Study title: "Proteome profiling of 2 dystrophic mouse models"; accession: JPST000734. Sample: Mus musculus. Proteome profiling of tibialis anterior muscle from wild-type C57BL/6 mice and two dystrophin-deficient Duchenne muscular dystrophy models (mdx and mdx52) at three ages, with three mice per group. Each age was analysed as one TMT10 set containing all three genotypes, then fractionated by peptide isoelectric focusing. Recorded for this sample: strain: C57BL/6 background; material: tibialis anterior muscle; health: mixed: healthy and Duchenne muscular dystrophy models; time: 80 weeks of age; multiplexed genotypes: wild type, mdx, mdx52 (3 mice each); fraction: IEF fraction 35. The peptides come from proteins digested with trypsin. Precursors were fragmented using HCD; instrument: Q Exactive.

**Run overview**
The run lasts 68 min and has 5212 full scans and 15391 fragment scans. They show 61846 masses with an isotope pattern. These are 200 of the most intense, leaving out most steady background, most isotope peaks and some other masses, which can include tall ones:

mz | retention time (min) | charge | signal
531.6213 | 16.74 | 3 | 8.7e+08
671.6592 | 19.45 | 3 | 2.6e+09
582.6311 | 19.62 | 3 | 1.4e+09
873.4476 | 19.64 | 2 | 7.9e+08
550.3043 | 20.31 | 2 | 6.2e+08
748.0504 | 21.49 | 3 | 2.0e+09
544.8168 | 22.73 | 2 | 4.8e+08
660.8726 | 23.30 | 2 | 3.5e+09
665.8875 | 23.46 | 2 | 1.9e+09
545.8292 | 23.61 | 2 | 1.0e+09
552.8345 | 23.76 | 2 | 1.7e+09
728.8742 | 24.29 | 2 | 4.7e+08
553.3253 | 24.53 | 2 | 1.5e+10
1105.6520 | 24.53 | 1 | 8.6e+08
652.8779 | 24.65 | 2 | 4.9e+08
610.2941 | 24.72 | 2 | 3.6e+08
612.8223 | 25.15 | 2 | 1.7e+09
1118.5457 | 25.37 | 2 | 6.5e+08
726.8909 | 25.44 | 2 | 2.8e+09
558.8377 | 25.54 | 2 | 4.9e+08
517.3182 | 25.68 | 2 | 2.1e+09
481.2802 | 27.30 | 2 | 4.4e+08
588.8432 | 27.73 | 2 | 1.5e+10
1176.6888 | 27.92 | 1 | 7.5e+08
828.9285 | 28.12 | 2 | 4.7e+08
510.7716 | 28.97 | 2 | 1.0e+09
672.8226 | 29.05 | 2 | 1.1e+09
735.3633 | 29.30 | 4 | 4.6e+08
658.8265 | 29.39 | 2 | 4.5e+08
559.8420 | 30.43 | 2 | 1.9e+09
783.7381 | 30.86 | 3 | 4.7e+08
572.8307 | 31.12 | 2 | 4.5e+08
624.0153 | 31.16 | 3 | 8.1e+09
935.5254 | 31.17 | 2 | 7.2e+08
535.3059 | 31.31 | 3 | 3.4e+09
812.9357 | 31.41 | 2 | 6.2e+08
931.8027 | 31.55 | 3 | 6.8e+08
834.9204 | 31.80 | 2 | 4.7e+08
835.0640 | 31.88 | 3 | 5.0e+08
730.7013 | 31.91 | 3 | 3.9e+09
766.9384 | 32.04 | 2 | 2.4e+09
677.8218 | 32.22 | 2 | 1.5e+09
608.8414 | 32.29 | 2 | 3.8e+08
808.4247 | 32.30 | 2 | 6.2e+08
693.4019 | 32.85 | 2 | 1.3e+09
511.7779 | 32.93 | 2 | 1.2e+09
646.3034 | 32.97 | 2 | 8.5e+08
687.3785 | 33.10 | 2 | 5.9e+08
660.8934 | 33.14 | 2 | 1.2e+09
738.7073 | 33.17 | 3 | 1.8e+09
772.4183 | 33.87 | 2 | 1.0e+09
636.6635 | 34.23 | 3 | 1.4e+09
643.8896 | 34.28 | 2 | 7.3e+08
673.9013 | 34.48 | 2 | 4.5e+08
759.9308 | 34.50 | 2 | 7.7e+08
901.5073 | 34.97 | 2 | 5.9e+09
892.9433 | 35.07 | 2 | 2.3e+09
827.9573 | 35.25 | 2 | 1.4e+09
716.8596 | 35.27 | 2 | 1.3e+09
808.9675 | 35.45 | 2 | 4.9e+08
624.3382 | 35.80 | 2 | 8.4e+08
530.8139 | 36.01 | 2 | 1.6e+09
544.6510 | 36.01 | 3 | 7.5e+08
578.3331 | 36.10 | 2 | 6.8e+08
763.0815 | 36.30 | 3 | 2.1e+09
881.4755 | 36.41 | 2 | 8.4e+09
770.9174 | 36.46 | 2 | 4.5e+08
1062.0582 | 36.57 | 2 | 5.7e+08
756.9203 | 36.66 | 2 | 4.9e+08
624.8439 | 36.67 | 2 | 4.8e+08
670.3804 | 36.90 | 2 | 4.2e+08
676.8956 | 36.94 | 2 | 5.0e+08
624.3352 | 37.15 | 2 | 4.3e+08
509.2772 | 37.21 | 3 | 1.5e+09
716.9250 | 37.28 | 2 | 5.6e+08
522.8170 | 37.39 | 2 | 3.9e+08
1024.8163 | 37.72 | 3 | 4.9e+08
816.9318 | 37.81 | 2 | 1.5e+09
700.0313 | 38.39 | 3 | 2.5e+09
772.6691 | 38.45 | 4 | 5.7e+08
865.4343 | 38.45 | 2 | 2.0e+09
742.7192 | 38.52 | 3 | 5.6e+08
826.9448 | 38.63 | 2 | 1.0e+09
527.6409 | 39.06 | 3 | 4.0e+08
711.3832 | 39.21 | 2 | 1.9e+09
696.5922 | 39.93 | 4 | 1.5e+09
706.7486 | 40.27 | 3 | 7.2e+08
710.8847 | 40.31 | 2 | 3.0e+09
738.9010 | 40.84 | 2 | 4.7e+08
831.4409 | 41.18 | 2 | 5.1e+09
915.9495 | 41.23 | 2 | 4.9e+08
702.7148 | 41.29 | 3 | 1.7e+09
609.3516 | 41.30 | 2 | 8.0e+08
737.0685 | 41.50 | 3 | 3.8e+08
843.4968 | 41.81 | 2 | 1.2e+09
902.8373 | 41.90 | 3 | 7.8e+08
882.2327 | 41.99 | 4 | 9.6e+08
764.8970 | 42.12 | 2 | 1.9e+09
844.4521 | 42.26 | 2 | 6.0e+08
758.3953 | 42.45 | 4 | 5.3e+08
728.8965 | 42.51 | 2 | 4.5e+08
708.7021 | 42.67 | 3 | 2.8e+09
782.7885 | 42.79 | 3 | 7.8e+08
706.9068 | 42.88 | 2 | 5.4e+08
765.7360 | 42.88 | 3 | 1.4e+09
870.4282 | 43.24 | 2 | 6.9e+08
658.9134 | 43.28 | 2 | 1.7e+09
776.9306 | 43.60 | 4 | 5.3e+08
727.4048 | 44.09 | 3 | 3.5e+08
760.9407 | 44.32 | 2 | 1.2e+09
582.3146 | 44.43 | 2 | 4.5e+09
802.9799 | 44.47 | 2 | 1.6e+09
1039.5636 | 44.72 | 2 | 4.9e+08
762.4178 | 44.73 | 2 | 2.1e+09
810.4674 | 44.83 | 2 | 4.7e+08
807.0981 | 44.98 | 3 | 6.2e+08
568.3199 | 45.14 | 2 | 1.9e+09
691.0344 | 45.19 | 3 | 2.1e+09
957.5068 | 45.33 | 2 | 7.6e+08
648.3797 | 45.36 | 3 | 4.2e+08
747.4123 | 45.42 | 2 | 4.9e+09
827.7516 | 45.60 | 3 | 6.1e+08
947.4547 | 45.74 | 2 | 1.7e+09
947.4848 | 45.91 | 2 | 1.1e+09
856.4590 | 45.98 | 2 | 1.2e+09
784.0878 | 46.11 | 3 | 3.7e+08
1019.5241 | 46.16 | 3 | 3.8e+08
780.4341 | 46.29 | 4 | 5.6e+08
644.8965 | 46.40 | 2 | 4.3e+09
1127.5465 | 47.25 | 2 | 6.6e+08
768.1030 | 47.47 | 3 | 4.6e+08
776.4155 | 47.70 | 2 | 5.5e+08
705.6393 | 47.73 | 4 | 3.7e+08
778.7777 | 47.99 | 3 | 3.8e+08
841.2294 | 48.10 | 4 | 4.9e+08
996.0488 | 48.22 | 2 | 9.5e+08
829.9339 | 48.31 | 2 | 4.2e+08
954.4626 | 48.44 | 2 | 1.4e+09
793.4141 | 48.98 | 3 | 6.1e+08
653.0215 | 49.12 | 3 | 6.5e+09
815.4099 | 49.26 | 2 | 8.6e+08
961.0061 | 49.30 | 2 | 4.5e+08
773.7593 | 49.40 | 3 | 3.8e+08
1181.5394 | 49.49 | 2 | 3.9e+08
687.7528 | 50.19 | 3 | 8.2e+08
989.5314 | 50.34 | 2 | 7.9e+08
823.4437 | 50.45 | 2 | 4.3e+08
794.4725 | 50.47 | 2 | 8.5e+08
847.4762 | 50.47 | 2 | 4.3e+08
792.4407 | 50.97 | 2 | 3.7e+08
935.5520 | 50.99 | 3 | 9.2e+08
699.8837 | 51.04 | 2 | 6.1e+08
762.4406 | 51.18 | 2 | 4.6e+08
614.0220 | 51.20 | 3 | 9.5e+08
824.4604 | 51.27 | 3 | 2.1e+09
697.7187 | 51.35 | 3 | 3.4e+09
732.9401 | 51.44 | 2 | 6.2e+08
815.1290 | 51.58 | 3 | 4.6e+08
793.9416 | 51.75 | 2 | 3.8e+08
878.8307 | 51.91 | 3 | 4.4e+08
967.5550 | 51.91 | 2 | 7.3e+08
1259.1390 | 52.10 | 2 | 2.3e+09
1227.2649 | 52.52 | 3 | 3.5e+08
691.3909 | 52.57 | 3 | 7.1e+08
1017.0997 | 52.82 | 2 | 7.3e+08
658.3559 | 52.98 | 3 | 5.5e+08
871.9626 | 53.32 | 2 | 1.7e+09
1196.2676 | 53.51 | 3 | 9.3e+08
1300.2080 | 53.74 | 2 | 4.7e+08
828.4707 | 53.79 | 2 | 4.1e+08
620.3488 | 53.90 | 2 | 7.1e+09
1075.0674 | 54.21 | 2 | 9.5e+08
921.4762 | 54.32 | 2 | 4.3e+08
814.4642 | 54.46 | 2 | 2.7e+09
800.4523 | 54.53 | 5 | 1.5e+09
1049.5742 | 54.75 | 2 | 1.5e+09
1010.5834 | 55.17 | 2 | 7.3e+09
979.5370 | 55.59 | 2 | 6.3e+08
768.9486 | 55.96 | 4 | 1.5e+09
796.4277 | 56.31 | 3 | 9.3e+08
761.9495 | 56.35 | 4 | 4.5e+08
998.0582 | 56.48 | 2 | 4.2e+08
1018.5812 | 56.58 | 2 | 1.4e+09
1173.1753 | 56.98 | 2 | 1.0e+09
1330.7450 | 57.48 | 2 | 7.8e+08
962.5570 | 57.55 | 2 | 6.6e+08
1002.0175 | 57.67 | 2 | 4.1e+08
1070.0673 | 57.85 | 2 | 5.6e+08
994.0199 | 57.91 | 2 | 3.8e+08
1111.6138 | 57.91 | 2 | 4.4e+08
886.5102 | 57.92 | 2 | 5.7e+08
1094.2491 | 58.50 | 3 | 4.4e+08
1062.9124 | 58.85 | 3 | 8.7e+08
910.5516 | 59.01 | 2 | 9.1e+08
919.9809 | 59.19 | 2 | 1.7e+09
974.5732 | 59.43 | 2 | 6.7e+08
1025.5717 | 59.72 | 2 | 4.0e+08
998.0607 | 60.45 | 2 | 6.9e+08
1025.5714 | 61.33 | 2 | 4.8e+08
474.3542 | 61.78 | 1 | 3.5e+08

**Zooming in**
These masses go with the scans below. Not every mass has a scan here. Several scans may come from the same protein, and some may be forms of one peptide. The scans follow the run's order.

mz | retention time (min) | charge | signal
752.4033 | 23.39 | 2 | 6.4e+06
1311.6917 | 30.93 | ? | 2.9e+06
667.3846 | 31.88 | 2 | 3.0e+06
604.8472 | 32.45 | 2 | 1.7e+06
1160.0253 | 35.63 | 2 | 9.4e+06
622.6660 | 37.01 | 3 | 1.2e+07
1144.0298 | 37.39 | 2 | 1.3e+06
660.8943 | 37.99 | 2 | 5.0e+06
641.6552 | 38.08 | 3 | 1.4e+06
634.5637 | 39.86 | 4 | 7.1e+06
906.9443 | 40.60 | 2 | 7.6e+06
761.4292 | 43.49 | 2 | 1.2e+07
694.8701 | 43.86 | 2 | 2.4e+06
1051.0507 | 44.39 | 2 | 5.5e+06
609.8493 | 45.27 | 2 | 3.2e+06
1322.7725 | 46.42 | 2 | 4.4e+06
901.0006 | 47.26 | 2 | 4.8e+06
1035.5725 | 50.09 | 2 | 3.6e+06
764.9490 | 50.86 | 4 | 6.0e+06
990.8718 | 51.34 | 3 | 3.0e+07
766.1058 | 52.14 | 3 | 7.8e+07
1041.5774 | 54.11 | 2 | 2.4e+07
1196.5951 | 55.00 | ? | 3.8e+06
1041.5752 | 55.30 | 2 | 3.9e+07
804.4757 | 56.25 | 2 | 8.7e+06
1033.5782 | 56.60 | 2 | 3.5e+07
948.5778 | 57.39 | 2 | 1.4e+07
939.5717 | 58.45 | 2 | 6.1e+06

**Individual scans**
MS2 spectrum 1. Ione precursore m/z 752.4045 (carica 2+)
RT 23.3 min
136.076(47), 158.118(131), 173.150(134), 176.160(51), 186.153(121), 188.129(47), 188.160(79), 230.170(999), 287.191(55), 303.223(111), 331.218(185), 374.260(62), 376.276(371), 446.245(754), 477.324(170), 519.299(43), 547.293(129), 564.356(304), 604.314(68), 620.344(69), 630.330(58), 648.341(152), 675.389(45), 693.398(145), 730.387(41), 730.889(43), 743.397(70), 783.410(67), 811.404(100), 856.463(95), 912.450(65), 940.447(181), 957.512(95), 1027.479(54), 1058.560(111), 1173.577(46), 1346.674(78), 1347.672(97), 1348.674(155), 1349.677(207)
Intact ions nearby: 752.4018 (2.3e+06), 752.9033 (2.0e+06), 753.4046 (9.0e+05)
Fragment assignments: 376.28: y1; 477.32: y2; 564.36: y3; 693.40: y4; 856.46: y5; 957.51: y6; 1058.56: y7; 1173.58: y8; 331.22: b1; 446.25: b2; 547.29: b3; 648.34: b4; 811.40: b5; 940.45: b6; 1027.48: b7; 675.39: y4-H2O; 630.33: b4-H2O; 303.22: a1; 519.30: a3; 620.34: a4; 783.41: a5; 912.45: a6; 743.40: precursor-H2O++; 136.08: imm(Y); 230.17: whole tag
Leading candidate: (tmt)-TDTTYESTK(tmt)
Estimated probability: 99%
From: Myosin-binding protein C, fast-type (Mybpc2, Q5XKE0)

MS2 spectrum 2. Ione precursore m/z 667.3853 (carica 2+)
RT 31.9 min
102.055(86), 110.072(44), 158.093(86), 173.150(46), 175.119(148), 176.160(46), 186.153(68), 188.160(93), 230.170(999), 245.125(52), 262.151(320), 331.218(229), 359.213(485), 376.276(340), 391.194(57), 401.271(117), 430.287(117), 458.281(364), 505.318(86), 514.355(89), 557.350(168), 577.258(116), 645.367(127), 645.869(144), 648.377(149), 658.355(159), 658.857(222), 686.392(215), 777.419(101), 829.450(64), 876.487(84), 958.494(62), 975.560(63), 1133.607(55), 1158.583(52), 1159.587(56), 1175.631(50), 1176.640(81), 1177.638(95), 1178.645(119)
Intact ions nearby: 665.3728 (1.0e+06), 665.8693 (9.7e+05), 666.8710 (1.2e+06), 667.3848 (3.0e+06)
Fragment assignments: 376.28: y1; 505.32: y2; 648.38: y3; 777.42: y4; 876.49: y5; 975.56: y6; 359.21: b1; 458.28: b2; 557.35: b3; 686.39: b4; 829.45: b5; 958.49: b6; 331.22: a1; 430.29: a2; 102.06: imm(E); 230.17: whole tag
Leading candidate: (tmt)-EVVEE(me)EK(tmt)
Estimated probability: 90%
From: Myosin-binding protein C, fast-type (Mybpc2, Q5XKE0)

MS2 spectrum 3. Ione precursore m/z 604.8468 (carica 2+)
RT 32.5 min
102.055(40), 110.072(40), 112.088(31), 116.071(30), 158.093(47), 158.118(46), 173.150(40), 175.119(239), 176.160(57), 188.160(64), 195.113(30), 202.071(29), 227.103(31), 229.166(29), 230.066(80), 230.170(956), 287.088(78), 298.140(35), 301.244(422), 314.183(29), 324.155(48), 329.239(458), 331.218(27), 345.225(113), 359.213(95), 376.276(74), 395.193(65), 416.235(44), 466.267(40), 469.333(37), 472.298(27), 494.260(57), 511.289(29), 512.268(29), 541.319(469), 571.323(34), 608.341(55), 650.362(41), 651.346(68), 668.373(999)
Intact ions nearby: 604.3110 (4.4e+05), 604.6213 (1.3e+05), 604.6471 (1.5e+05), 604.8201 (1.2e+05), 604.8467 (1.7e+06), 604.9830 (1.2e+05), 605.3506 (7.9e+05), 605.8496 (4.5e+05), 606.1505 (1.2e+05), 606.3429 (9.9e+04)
Fragment assignments: 175.12: y1; 345.23: y3; 571.32: y5; 668.37: y6; 329.24: b1; 541.32: b3; 158.09: y1-NH3; 650.36: y6-H2O; 651.35: y6-NH3; 301.24: a1; 195.11: internal PP; 227.10: internal PE; 298.14: internal PEA; 324.16: internal PPE; 395.19: internal PPEA; 494.26: internal PPEAV; 102.06: imm(E); 112.09: imm(R-NH3); 230.17: whole tag
Leading candidate: (tmt)-VPDPPEAVR
Estimated probability: 98%
From: Myosin-binding protein C, fast-type (Mybpc2, Q5XKE0)

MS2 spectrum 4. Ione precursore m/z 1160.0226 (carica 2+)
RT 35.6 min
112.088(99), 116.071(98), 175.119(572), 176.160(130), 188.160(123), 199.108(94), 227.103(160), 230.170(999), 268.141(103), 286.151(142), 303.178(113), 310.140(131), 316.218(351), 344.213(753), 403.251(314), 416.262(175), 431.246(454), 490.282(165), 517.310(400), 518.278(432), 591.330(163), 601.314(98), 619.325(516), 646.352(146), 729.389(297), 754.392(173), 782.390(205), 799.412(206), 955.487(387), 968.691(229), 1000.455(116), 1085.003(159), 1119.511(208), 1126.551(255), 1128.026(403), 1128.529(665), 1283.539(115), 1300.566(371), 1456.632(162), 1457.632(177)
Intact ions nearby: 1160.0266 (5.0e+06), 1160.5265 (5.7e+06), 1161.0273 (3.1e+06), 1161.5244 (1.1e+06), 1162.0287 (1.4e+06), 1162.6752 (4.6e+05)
Fragment assignments: 175.12: y1; 303.18: y2; 416.26: y3; 517.31: y4; 646.35: y5; 344.21: b1; 431.25: b2; 518.28: b3; 619.33: b4; 782.39: b5; 1000.46: b6; 1300.57: b9; 286.15: y2-NH3; 729.39: y6-CH4SO; 955.49: y8-CH4SO; 1126.55: y10-CH4SO; 601.31: b4-H2O; 1283.54: b9-NH3; 316.22: a1; 403.25: a2; 490.28: a3; 591.33: a4; 754.39: a5; 1128.03: precursor-CH4SO++; 199.11: internal PE-CO; 227.10: internal PE; 112.09: imm(R-NH3); 230.17: whole tag; 1128.53: precursor-CH4SO++ iso1
Leading candidate: (tmt)-NSSTYW(diox)EGNPEM(ox)ETLQR
Estimated probability: 70%
Alternatives: (tmt)-NSSTYW(diox)EGNP(ox)EMETLQR (20%)
The doubt is over which residue is modified.
From: Threonine--tRNA ligase 2, cytoplasmic (Tars3, Q8BLY2)

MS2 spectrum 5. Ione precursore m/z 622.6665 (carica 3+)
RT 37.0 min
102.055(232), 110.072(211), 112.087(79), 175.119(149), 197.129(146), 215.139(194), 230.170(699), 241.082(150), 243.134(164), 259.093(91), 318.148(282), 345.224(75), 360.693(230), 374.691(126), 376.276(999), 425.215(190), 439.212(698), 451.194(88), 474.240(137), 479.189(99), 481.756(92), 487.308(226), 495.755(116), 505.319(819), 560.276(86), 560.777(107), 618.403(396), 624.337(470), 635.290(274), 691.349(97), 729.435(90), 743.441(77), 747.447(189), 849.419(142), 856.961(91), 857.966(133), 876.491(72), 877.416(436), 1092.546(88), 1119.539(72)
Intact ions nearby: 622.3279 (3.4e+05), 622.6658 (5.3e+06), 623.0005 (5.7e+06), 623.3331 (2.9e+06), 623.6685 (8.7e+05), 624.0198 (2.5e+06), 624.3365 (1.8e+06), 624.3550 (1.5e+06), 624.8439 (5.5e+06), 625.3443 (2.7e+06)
Fragment assignments: 376.28: y1; 618.40: y3; 747.45: y4; 876.49: y5; 877.42: b5; 1119.54: b7; 729.44: y4-H2O; 849.42: a5; 102.06: imm(E); 230.17: whole tag
Leading candidate: (tmt)-C(cam)MVEQIEEEIK(tmt)
Estimated probability: 50%
Alternatives: (tmt)-C(cam)MVEQIEEIEK(tmt) (45%)
The order of two neighbouring residues is in doubt.
From: Threonine--tRNA ligase 2, cytoplasmic (Tars3, Q8BLY2), if the peptide is right

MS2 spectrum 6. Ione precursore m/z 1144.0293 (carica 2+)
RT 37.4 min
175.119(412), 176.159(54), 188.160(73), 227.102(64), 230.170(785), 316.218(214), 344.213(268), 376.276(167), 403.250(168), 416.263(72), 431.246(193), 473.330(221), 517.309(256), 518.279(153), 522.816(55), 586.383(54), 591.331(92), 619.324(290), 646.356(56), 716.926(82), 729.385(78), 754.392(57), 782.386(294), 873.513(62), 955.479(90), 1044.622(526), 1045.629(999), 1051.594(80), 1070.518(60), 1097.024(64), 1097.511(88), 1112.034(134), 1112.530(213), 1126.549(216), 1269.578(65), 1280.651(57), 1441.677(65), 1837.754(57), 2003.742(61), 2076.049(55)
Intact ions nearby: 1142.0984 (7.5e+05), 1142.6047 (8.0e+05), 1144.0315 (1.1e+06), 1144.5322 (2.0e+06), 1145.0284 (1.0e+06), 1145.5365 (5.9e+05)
Fragment assignments: 175.12: y1; 416.26: y3; 517.31: y4; 646.36: y5; 344.21: b1; 431.25: b2; 518.28: b3; 619.32: b4; 782.39: b5; 1097.51: b7; 729.39: y6-CH4SO; 955.48: y8-CH4SO; 1126.55: y10-CH4SO; 1441.68: y12-CH4SO; 316.22: a1; 403.25: a2; 591.33: a4; 754.39: a5; 1112.03: precursor-CH4SO++; 230.17: whole tag; 1112.53: precursor-CH4SO++ iso1
Leading candidate: (tmt)-NSSTYWEGNPEM(ox)ETLQR
Estimated probability: 99%
From: Threonine--tRNA ligase 2, cytoplasmic (Tars3, Q8BLY2)

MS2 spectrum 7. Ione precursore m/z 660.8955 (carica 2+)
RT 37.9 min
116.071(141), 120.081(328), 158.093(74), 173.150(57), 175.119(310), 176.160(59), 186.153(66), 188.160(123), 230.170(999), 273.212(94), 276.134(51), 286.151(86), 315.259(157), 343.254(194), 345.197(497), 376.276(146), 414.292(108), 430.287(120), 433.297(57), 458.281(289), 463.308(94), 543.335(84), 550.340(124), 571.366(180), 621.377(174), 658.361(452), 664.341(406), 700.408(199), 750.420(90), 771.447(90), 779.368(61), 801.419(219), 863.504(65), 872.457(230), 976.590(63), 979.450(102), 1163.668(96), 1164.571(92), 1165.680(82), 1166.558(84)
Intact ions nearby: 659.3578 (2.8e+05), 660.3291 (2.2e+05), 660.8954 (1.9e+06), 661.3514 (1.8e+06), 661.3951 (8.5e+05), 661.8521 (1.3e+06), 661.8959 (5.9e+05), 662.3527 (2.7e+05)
Fragment assignments: 376.28: y1; 463.31: y2; 550.34: y3; 621.38: y4; 750.42: y5; 863.50: y6; 976.59: y7; 345.20: b1; 458.28: b2; 571.37: b3; 700.41: b4; 771.45: b5; 430.29: a2; 230.17: whole tag
Leading candidate: (tmt)-DLLEASSK(tmt)
Estimated probability: 99%
From: DnaJ homolog subfamily C member 15 (Dnajc15, Q78YY6)

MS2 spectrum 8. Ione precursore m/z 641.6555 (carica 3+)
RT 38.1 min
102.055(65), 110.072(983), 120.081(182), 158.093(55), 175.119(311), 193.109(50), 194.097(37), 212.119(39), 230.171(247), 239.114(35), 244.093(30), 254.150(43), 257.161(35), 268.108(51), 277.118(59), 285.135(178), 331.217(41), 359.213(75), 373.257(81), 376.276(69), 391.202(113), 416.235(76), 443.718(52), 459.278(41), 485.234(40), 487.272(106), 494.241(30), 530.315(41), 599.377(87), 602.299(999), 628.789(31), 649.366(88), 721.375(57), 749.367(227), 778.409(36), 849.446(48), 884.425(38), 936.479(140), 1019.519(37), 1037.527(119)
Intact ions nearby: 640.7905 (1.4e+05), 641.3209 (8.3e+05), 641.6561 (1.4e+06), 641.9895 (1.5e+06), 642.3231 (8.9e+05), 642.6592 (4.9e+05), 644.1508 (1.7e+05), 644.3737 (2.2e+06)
Fragment assignments: 175.12: y1; 373.26: y3; 649.37: y5; 778.41: y6; 849.45: y7; 936.48: y8; 1037.53: y9; 359.21: b1; 416.24: b2; 487.27: b3; 602.30: b4; 749.37: b5; 443.72: b6++; 494.24: b7++; 158.09: y1-NH3; 257.16: y2-NH3; 1019.52: y9-H2O; 485.23: b7-H2O++; 628.79: b10-H2O++; 331.22: a1; 459.28: a3; 721.38: a5; 239.11: internal HT; 244.09: internal GAD; 277.12: internal EF; 285.14: internal FH; 102.06: imm(E); 110.07: imm(H); 120.08: imm(F); 230.17: whole tag
Leading candidate: (tmt)-EGADFHTSAEFEVVR
Estimated probability: 99%
From: Beta-centractin (Actr1b, Q8R5C5)

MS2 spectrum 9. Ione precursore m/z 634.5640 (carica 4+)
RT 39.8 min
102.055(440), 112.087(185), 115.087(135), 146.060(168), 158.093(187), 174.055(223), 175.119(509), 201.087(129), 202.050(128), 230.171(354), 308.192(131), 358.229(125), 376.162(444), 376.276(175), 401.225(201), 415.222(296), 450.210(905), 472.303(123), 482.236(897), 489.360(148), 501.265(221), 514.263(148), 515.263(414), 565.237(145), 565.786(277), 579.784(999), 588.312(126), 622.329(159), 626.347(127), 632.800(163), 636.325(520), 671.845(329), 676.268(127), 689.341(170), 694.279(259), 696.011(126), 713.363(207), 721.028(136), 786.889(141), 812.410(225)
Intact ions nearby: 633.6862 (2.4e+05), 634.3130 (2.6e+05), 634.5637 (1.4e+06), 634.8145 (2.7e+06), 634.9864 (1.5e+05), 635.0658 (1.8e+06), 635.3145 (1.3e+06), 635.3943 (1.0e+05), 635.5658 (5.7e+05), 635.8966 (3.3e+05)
Fragment assignments: 175.12: y1; 450.21: y3; 565.24: y4; 694.28: y5; 482.24: y7++; 632.80: y10++; 689.34: y11++; 358.23: b1; 415.22: b5++; 515.26: b7++; 579.78: b8++; 636.33: b9++; 671.85: b10++; 786.89: b12++; 696.01: b16+++; 158.09: y1-NH3; 376.16: y2-NH3; 676.27: y5-H2O; 626.35: b3-NH3; 812.41: b5-NH3; 713.36: b11-H2O++; 201.09: internal EA; 514.26: internal LRED; 102.06: imm(E); 112.09: imm(R-NH3); 230.17: whole tag
Leading candidate: (tmt)-QREGEAEELATELREDGW(diox)R
Estimated probability: 90%
From: Serine/threonine-protein kinase SBK2 (Sbk2, P0C5K1)

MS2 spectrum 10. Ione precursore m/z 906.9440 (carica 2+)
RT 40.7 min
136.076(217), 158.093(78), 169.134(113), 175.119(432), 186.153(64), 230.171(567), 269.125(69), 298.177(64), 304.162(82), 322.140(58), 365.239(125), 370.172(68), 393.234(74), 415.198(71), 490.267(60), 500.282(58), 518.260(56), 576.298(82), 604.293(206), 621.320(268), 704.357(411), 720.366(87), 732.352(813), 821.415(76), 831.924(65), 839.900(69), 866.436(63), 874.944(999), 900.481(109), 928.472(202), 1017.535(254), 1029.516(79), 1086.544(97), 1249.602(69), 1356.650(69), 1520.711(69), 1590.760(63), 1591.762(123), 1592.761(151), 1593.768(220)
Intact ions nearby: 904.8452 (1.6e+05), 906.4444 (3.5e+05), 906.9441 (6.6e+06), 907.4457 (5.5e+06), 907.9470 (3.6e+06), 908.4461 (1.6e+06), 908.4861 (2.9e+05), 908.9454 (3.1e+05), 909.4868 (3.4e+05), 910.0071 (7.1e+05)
Fragment assignments: 175.12: y1; 304.16: y2; 393.23: b1; 604.29: b4; 732.35: b5; 928.47: b7; 1029.52: b8; 1086.54: b9; 1249.60: b10; 158.09: y1-NH3; 500.28: y4-CH4SO; 720.37: y6-CH4SO; 821.42: y7-CH4SO; 1017.54: y9-CH4SO; 1356.65: y13-CH4SO; 365.24: a1; 576.30: a4; 704.36: a5; 900.48: a7; 874.94: precursor-CH4SO++; 298.18: internal PVT; 322.14: internal TGY; 518.26: internal PVTGY; 136.08: imm(Y); 230.17: whole tag
Leading candidate: (tmt)-YD(-h2o)GGQPVTGYLM(ox)ER
Estimated probability: 85%
Alternatives: something else (15%)
From: Myosin-binding protein C, fast-type (Mybpc2, Q5XKE0)

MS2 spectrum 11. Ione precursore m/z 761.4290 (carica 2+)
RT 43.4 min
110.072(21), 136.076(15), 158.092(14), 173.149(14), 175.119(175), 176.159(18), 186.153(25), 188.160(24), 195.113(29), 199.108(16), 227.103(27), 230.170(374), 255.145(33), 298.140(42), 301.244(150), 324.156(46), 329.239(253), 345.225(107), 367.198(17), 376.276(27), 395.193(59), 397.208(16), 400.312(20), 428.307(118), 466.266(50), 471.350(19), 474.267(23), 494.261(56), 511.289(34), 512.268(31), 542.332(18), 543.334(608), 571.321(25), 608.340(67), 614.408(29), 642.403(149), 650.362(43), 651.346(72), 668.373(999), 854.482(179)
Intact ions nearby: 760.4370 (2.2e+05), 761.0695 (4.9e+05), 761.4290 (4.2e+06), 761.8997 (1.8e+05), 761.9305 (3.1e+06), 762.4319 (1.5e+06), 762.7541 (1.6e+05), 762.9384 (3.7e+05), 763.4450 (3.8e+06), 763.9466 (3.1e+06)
Against scan 3, the neutral mass is about 313.16 Da heavier. Shared peaks include scan 3's b1, y1, y3, y5 and y6. Shifted by that mass: that scan's b3 to 854.48 (b6 here).
Fragment assignments: 175.12: y1; 345.23: y3; 474.27: y4; 571.32: y5; 668.37: y6; 329.24: b1; 428.31: b2; 543.33: b3; 642.40: b4; 854.48: b6; 158.09: y1-NH3; 650.36: y6-H2O; 651.35: y6-NH3; 301.24: a1; 400.31: a2; 614.41: a4; 195.11: internal PP; 199.11: internal PE-CO; 227.10: internal PE; 298.14: internal PEA; 324.16: internal PPE; 395.19: internal PPEA; 397.21: internal PEAV; 494.26: internal PPEAV; 230.17: whole tag
Leading candidate: (tmt)-VVDVPDPPEAVR
Estimated probability: 99%
From: Myosin-binding protein C, fast-type (Mybpc2, Q5XKE0)

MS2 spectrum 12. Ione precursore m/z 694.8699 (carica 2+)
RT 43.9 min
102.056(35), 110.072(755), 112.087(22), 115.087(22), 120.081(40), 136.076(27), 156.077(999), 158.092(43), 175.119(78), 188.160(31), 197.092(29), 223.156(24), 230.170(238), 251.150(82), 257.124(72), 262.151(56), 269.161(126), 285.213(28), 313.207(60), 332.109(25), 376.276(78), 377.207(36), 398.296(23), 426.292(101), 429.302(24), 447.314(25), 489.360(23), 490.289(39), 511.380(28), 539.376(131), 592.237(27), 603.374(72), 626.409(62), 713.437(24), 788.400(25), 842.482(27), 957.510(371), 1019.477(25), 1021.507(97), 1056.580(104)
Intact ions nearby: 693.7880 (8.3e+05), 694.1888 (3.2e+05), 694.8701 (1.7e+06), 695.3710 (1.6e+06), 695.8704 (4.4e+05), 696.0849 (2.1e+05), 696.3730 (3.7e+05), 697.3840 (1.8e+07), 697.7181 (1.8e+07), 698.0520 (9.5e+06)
Fragment assignments: 156.08: y1; 269.16: y2; 377.21: b1; 490.29: b2; 603.37: b3; 1021.51: b7; 251.15: y2-H2O; 426.29: b2-CH4SO; 539.38: b3-CH4SO; 626.41: b4-CH4SO; 713.44: b5-CH4SO; 842.48: b6-CH4SO; 957.51: b7-CH4SO; 1056.58: b8-CH4SO; 332.11: internal SED; 102.06: imm(E); 110.07: imm(H); 230.17: whole tag
Leading candidate: (tmt)-M(ox)LISSEDVLH
Estimated probability: 99%
From: Cytochrome c oxidase subunit 2 (Mtco2, P00405)

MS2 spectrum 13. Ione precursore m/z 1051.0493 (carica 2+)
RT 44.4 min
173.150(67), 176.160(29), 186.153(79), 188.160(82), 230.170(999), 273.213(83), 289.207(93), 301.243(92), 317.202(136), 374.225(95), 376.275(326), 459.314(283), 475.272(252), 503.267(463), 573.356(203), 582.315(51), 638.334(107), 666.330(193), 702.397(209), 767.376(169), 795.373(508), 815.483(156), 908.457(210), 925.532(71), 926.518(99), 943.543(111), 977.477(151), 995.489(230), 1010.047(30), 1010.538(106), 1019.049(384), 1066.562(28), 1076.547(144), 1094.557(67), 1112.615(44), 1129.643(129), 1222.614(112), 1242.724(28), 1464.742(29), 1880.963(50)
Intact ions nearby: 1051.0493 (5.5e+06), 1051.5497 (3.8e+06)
Fragment assignments: 376.28: y1; 317.20: b1; 374.23: b2; 503.27: b3; 666.33: b4; 795.37: b5; 908.46: b6; 995.49: b7; 1094.56: b8; 1222.61: b9; 1464.74: b11; 459.31: y2-CH4SO; 573.36: y3-CH4SO; 702.40: y4-CH4SO; 815.48: y5-CH4SO; 943.54: y6-CH4SO; 1129.64: y8-CH4SO; 1242.72: y9-CH4SO; 977.48: b7-H2O; 1076.55: b8-H2O; 289.21: a1; 475.27: a3; 638.33: a4; 767.38: a5; 1066.56: a8; 1019.05: precursor-CH4SO++; 230.17: whole tag
Leading candidate: (tmt)-SGEYELSVQIENM(ox)K(tmt)
Estimated probability: 99%
From: Myosin-binding protein C, fast-type (Mybpc2, Q5XKE0)

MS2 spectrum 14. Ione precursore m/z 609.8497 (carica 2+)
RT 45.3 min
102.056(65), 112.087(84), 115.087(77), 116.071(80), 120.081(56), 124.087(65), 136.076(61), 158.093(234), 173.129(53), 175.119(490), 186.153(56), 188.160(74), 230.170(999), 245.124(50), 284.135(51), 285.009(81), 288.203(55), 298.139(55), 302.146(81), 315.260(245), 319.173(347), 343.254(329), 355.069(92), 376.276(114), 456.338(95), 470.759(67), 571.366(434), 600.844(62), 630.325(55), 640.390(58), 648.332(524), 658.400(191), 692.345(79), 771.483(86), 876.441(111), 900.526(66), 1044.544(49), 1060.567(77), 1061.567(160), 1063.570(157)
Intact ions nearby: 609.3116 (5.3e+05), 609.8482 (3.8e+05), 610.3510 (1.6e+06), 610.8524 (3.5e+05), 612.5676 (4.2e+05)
Fragment assignments: 175.12: y1; 319.17: y3; 648.33: y6; 876.44: y8; 343.25: b1; 456.34: b2; 571.37: b3; 658.40: b4; 771.48: b5; 900.53: b6; 158.09: y1-NH3; 245.12: y2-NH3; 302.15: y3-NH3; 630.33: y6-H2O; 640.39: b4-H2O; 315.26: a1; 600.84: precursor-H2O++; 102.06: imm(E); 112.09: imm(R-NH3); 230.17: whole tag
Leading candidate: (tmt)-ILDSLEGSR
Estimated probability: 99%
From: Exostosin-like 1 (Extl1, Q9JKV7)

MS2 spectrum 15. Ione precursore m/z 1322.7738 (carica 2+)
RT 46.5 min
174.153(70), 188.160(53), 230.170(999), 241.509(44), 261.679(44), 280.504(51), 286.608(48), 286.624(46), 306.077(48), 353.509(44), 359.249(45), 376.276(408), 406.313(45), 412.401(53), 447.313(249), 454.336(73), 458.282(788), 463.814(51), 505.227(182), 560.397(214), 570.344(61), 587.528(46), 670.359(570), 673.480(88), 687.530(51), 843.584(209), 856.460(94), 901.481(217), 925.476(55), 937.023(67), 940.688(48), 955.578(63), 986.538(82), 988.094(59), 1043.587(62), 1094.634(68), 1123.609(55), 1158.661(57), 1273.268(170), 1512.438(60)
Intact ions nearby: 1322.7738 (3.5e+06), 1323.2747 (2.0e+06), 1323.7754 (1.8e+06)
Fragment assignments: 376.28: y1; 447.31: y2; 560.40: y3; 673.48: y4; 843.58: y6; 988.09: y15++; 458.28: b1; 670.36: b3; 856.46: b5; 901.48: b12++; 986.54: b14++; 359.25: y1-NH3; 925.48: b6-H2O; 230.17: whole tag
Leading candidate: (tmt)-K(succ)PDSVSVETGK(tmt)DAVILAK(tmt)
Estimated probability: 40%
Alternatives: something else (60%)
From: Myosin-binding protein C, fast-type (Mybpc2, Q5XKE0), if the peptide is right

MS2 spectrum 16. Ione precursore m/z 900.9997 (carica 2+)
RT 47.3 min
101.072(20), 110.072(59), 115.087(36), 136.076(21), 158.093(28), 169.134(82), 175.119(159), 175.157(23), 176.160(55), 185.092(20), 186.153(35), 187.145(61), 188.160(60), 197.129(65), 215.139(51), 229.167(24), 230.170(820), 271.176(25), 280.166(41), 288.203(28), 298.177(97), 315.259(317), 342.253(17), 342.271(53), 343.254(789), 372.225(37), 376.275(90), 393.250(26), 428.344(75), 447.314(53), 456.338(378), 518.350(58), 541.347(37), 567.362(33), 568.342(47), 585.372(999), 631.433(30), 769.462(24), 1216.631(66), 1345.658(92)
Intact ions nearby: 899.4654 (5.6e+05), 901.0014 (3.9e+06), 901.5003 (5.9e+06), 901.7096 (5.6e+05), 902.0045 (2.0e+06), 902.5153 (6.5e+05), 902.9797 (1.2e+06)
Fragment assignments: 175.12: y1; 288.20: y2; 585.37: y5; 1345.66: y13; 343.25: b1; 456.34: b2; 769.46: b5; 1216.63: b10; 158.09: y1-NH3; 271.18: y2-NH3; 372.23: y3-NH3; 567.36: y5-H2O; 568.34: y5-NH3; 315.26: a1; 428.34: a2; 169.13: internal PV-CO; 185.09: internal PS; 187.15: internal TL-CO; 197.13: internal PV; 215.14: internal TL; 280.17: internal LPS-H2O; 298.18: internal LPS; 230.17: whole tag
Leading candidate: (tmt)-LLPSEGTSSDPVTLR
Estimated probability: 90%
From: E3 ubiquitin-protein ligase AMFR (Amfr, Q9R049)

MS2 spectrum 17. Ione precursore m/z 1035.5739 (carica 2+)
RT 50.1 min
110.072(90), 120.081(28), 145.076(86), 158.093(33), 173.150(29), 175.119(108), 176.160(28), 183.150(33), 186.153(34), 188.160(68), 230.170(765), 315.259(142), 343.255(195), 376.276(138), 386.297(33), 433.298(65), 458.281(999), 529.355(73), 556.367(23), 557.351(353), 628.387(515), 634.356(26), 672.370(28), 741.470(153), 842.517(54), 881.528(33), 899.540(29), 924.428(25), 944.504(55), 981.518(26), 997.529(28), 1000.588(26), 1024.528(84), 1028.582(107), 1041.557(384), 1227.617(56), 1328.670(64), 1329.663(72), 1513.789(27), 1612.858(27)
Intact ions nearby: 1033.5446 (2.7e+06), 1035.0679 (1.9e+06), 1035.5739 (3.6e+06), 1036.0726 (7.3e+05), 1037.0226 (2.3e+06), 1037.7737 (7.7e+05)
Fragment assignments: 175.12: y1; 1513.79: y14; 1612.86: y15; 343.26: b1; 458.28: b2; 557.35: b3; 628.39: b4; 741.47: b5; 842.52: b6; 899.54: b7; 1028.58: b8; 158.09: y1-NH3; 881.53: b7-H2O; 315.26: a1; 529.36: a3; 1000.59: a8; 230.17: whole tag
Leading candidate: (tmt)-LDVAITGEPPPTATW(kyn)LR
Estimated probability: 80%
Alternatives: something else (20%)
From: Myosin-binding protein C, fast-type (Mybpc2, Q5XKE0), if the peptide is right

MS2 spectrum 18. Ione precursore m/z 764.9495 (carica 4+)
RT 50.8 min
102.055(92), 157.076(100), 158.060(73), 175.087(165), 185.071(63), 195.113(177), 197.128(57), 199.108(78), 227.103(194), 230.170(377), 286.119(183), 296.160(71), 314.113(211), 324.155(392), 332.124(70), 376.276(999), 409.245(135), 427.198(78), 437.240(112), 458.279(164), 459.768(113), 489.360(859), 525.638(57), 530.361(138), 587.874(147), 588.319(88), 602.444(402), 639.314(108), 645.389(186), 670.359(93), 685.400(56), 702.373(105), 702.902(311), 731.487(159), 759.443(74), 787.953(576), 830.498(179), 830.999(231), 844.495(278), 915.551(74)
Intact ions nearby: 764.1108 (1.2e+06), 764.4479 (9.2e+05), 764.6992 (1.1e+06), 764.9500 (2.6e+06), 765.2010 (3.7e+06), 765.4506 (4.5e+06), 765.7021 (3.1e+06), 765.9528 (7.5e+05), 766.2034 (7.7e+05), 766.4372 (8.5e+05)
Fragment assignments: 376.28: y1; 489.36: y2; 602.44: y3; 731.49: y4; 685.40: y9++; 530.36: b3++; 587.87: b4++; 645.39: b5++; 702.90: b6++; 759.44: b7++; 787.95: b8++; 525.64: b8+++; 844.50: b9++; 915.55: y5-H2O; 458.28: y5-H2O++; 195.11: internal PP; 199.11: internal PE-CO; 227.10: internal PE; 314.11: internal W(ox)E-H2O; 324.16: internal PPE; 332.12: internal W(ox)E; 437.24: internal IPPE; 588.32: internal K(tmt)DD; 639.31: internal PPEIW(ox); 102.06: imm(E); 230.17: whole tag
Leading candidate: (tmt)-K(tmt)K(tmt)DDDDLGIPPEIW(ox)ELLK(tmt)
Estimated probability: 60%
Alternatives: (tmt)-K(tmt)K(tmt)DDDDLGIPP(ox)EIWELLK(tmt) (5%); (tmt)-K(tmt)K(tmt)DDDDLGIP(ox)PEIWELLK(tmt) (5%); something else (30%)
The doubt is over which residue is modified.
From: Myosin-binding protein C, fast-type (Mybpc2, Q5XKE0), if the peptide is right

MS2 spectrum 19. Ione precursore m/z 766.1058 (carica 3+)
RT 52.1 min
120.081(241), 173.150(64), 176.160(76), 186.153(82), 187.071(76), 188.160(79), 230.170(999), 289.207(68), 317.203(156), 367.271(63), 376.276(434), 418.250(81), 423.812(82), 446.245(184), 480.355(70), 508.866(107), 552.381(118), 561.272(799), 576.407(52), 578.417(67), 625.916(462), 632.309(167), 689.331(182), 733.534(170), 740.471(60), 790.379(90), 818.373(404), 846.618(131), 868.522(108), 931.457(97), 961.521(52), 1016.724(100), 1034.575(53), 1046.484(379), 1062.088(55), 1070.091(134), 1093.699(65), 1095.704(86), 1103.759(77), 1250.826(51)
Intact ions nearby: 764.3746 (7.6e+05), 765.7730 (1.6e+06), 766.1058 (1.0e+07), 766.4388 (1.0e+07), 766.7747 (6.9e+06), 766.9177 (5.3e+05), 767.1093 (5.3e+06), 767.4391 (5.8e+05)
Fragment assignments: 376.28: y1; 733.53: y2; 367.27: y2++; 846.62: y3; 423.81: y3++; 480.36: y4++; 1016.72: y5; 508.87: y5++; 1103.76: y6; 552.38: y6++; 1250.83: y7; 625.92: y7++; 868.52: y12++; 317.20: b1; 446.25: b2; 561.27: b3; 632.31: b4; 689.33: b5; 818.37: b6; 931.46: b7; 1046.48: b8; 289.21: a1; 418.25: a2; 790.38: a6; 187.07: internal DA; 120.08: imm(F); 230.17: whole tag
Leading candidate: (tmt)-SEDAGELDFSGLLK(tmt)K(tmt)
Estimated probability: 99%
From: Myosin-binding protein C, fast-type (Mybpc2, Q5XKE0)

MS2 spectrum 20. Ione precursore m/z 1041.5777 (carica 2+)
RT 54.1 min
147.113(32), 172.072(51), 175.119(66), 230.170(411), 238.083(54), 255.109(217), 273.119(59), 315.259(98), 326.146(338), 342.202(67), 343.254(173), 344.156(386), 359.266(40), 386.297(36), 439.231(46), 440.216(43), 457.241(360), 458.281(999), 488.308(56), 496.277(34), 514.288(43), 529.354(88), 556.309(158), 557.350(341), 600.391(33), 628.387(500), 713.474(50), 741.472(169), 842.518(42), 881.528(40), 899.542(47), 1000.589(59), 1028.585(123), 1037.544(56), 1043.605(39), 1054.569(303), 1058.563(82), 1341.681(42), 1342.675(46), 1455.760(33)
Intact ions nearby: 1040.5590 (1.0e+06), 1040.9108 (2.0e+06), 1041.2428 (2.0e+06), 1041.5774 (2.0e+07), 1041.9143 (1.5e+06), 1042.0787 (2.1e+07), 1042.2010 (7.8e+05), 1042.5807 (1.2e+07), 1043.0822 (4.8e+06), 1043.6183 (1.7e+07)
Fragment assignments: 175.12: y1; 1054.57: y9; 1341.68: y12; 343.25: b1; 458.28: b2; 557.35: b3; 628.39: b4; 741.47: b5; 842.52: b6; 899.54: b7; 1028.59: b8; 1037.54: y9-NH3; 881.53: b7-H2O; 315.26: a1; 529.35: a3; 600.39: a4; 713.47: a5; 1000.59: a8; 230.17: whole tag; 1342.68: y12 iso1
Leading candidate: (tmt)-LDVAITGEPPPTATW(ox)LR
Estimated probability: 35%
Alternatives: (tmt)-LDVAITGEP(ox)PPTATWLR (10%); (tmt)-LDVAITGEPP(ox)PTATWLR (10%); (tmt)-LDVAITGEPPP(ox)TATWLR (10%); something else (35%)
The doubt is over which residue is modified.
From: Myosin-binding protein C, fast-type (Mybpc2, Q5XKE0), if the peptide is right

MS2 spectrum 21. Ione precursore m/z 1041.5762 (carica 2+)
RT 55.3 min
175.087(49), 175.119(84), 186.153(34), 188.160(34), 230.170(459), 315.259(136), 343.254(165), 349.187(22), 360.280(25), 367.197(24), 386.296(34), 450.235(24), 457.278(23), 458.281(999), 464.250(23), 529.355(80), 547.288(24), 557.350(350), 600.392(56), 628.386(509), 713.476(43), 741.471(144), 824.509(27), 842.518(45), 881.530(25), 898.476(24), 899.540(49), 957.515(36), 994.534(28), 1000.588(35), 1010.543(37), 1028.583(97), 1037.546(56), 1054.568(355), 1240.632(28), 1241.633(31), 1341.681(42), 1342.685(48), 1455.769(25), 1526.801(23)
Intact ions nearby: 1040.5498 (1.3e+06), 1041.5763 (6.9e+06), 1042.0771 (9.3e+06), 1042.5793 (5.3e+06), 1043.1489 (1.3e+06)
Fragment assignments: 175.12: y1; 957.52: y8; 1054.57: y9; 1240.63: y11; 1341.68: y12; 343.25: b1; 458.28: b2; 557.35: b3; 628.39: b4; 741.47: b5; 842.52: b6; 899.54: b7; 1028.58: b8; 1037.55: y9-NH3; 824.51: b6-H2O; 881.53: b7-H2O; 315.26: a1; 529.36: a3; 600.39: a4; 713.48: a5; 1000.59: a8; 367.20: internal PPTA; 464.25: internal PPPTA; 230.17: whole tag; 1241.63: y11 iso1; 1342.69: y12 iso1
Leading candidate: (tmt)-LDVAITGEPPPTATW(ox)LR
Estimated probability: 40%
Alternatives: (tmt)-LDVAITGEPP(ox)PTATWLR (15%); (tmt)-LDVAITGEPPP(ox)TATWLR (15%); something else (30%)
The doubt is over which residue is modified.
From: Myosin-binding protein C, fast-type (Mybpc2, Q5XKE0), if the peptide is right

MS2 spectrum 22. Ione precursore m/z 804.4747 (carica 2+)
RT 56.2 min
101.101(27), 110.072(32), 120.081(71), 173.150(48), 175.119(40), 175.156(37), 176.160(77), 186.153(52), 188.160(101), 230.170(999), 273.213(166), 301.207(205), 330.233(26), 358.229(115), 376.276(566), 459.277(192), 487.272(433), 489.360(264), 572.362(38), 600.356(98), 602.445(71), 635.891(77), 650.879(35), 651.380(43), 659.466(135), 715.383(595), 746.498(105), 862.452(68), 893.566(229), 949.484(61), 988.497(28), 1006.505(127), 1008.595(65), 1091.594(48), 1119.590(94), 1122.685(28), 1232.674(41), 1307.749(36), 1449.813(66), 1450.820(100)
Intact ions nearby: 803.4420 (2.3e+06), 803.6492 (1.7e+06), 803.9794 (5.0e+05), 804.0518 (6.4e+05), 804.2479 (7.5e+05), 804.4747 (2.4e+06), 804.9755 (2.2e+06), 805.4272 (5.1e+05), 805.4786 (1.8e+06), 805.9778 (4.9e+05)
Fragment assignments: 376.28: y1; 489.36: y2; 602.45: y3; 659.47: y4; 746.50: y5; 893.57: y6; 1008.60: y7; 1307.75: y10; 301.21: b1; 358.23: b2; 487.27: b3; 600.36: b4; 715.38: b5; 862.45: b6; 949.48: b7; 1006.51: b8; 1119.59: b9; 1232.67: b10; 988.50: b8-H2O; 273.21: a1; 330.23: a2; 459.28: a3; 572.36: a4; 1091.59: a9; 120.08: imm(F); 230.17: whole tag
Leading candidate: (tmt)-AGELDFSGLLK(tmt)
Estimated probability: 99%
From: Myosin-binding protein C, fast-type (Mybpc2, Q5XKE0)

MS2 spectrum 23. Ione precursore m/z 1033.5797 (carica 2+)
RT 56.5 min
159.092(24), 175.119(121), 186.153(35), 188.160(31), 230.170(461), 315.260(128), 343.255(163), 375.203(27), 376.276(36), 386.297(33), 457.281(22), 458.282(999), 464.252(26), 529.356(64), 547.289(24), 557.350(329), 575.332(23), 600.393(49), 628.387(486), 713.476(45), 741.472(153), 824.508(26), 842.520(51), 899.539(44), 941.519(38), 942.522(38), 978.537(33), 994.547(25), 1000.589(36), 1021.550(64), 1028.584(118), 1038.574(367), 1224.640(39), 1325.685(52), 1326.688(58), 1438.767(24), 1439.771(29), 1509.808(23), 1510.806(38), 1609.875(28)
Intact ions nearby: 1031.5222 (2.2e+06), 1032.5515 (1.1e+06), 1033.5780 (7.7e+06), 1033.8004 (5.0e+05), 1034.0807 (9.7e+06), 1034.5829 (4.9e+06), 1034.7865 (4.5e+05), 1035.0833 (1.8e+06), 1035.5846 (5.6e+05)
Fragment assignments: 175.12: y1; 575.33: y4; 941.52: y8; 1038.57: y9; 1224.64: y11; 1325.69: y12; 1438.77: y13; 1509.81: y14; 343.26: b1; 458.28: b2; 557.35: b3; 628.39: b4; 741.47: b5; 842.52: b6; 899.54: b7; 1028.58: b8; 1021.55: y9-NH3; 824.51: b6-H2O; 315.26: a1; 529.36: a3; 600.39: a4; 713.48: a5; 1000.59: a8; 464.25: internal PPPTA; 159.09: imm(W); 230.17: whole tag; 942.52: y8 iso1; 1326.69: y12 iso1; 1439.77: y13 iso1; 1510.81: y14 iso1
Leading candidate: (tmt)-LDVAITGEPPPTATWLR
Estimated probability: 99%
From: Myosin-binding protein C, fast-type (Mybpc2, Q5XKE0)

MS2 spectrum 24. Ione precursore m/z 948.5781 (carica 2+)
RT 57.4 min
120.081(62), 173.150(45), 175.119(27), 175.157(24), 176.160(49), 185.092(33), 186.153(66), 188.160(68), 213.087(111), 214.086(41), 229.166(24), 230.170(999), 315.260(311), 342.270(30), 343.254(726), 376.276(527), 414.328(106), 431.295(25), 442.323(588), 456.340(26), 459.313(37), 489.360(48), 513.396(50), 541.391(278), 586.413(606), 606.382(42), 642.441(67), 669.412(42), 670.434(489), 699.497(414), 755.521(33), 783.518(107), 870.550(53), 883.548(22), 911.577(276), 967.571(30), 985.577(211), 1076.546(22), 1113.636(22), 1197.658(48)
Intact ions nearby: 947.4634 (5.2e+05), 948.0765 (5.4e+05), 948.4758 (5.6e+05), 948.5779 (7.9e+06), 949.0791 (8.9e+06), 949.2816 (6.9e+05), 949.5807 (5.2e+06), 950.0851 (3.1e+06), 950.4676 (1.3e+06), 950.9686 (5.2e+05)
Fragment assignments: 376.28: y1; 489.36: y2; 586.41: y3; 699.50: y4; 911.58: y6; 1113.64: y8; 343.25: b1; 442.32: b2; 541.39: b3; 670.43: b4; 783.52: b5; 870.55: b6; 985.58: b7; 1197.66: b9; 967.57: b7-H2O; 315.26: a1; 414.33: a2; 513.40: a3; 642.44: a4; 755.52: a5; 185.09: internal DP-CO; 213.09: internal DP; 230.17: whole tag
Leading candidate: (tmt)-LVVEISDPDLPLK(tmt)
Estimated probability: 99%
From: Myosin-binding protein C, fast-type (Mybpc2, Q5XKE0)

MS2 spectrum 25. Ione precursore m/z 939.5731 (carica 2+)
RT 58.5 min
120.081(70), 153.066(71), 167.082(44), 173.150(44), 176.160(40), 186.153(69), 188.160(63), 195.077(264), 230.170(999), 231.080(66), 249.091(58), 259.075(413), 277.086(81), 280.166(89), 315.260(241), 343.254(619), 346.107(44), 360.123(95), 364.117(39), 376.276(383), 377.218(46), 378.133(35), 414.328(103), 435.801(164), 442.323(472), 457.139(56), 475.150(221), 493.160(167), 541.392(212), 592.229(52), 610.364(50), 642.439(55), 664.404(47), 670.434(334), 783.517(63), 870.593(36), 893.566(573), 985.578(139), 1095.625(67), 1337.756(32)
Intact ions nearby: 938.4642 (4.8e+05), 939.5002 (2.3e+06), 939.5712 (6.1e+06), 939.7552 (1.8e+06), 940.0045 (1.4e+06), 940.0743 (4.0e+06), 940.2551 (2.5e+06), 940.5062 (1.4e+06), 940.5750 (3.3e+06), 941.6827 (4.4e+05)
Compared with scan 24, the neutral mass is about 18.01 Da lighter. The peaks in common include that scan's b1, b2, b3, b4, b5, b7 and y1. Moved by the same mass: that scan's y6 to 893.57, y8 to 1095.63.
Fragment assignments: 376.28: y1; 893.57: y6; 1095.63: y8; 1337.76: y10; 343.25: b1; 442.32: b2; 541.39: b3; 670.43: b4; 783.52: b5; 985.58: b7; 315.26: a1; 414.33: a2; 642.44: a4; 167.08: internal PD(-h2o)-CO; 195.08: internal PD(-h2o); 230.17: whole tag
Leading candidate: (tmt)-LVVEISDPD(-h2o)LPLK(tmt)
Estimated probability: 85%
Alternatives: something else (15%)
From: Myosin-binding protein C, fast-type (Mybpc2, Q5XKE0)

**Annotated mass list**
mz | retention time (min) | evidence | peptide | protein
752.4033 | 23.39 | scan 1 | (tmt)-TDTTYESTK(tmt) | Mybpc2
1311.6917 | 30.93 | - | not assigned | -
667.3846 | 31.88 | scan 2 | (tmt)-EVVEE(me)EK(tmt) | Mybpc2
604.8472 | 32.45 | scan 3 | (tmt)-VPDPPEAVR | Mybpc2
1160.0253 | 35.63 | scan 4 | (tmt)-NSSTYW(diox)EGNPEM(ox)ETLQR (site uncertain) | Tars3
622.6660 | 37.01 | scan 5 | (tmt)-C(cam)MVEQIEEEIK(tmt) (uncertain) | Tars3, if the peptide is right
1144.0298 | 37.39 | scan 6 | (tmt)-NSSTYWEGNPEM(ox)ETLQR | Tars3
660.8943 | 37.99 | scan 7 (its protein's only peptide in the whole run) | (tmt)-DLLEASSK(tmt) | Dnajc15 (rests on one peptide)
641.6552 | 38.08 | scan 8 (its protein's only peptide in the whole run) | (tmt)-EGADFHTSAEFEVVR | Actr1b (rests on one peptide)
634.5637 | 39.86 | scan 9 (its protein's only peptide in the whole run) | (tmt)-QREGEAEELATELREDGW(diox)R | Sbk2 (rests on one peptide)
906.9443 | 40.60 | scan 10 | (tmt)-YD(-h2o)GGQPVTGYLM(ox)ER | Mybpc2
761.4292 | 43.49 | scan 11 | (tmt)-VVDVPDPPEAVR | Mybpc2
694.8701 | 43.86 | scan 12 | (tmt)-M(ox)LISSEDVLH | Mtco2
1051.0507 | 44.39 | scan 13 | (tmt)-SGEYELSVQIENM(ox)K(tmt) | Mybpc2
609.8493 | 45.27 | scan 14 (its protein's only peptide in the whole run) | (tmt)-ILDSLEGSR | Extl1 (rests on one peptide)
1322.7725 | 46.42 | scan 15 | (tmt)-K(succ)PDSVSVETGK(tmt)DAVILAK(tmt) (only a guess) | Mybpc2, if the peptide is right
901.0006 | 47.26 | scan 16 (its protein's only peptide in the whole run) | (tmt)-LLPSEGTSSDPVTLR | Amfr (rests on one peptide)
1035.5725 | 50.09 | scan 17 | (tmt)-LDVAITGEPPPTATW(kyn)LR (uncertain) | Mybpc2, if the peptide is right
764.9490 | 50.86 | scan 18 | (tmt)-K(tmt)K(tmt)DDDDLGIPPEIW(ox)ELLK(tmt) (uncertain) | Mybpc2, if the peptide is right
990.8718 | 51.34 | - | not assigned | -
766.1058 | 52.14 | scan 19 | (tmt)-SEDAGELDFSGLLK(tmt)K(tmt) | Mybpc2
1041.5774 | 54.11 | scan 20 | (tmt)-LDVAITGEPPPTATW(ox)LR (only a guess) | Mybpc2, if the peptide is right
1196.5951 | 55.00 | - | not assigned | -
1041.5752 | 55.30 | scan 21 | (tmt)-LDVAITGEPPPTATW(ox)LR (only a guess) | Mybpc2, if the peptide is right
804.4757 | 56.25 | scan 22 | (tmt)-AGELDFSGLLK(tmt) | Mybpc2
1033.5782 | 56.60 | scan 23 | (tmt)-LDVAITGEPPPTATWLR | Mybpc2
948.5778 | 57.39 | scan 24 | (tmt)-LVVEISDPDLPLK(tmt) | Mybpc2
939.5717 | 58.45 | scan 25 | (tmt)-LVVEISDPD(-h2o)LPLK(tmt) | Mybpc2

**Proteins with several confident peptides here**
- Scans 1, 2, 3, 10, 11, 13, 19, 22, 23, 24 and 25: 10 peptides of Myosin-binding protein C, fast-type (Mybpc2, Q5XKE0). These scans cover residues 172-186, 188-194, 271-283, 559-575, 630-641, 659-672, 689-697 and 902-915 of its 1136 residues. Scans 15, 17, 18, 20 and 21 may belong here too.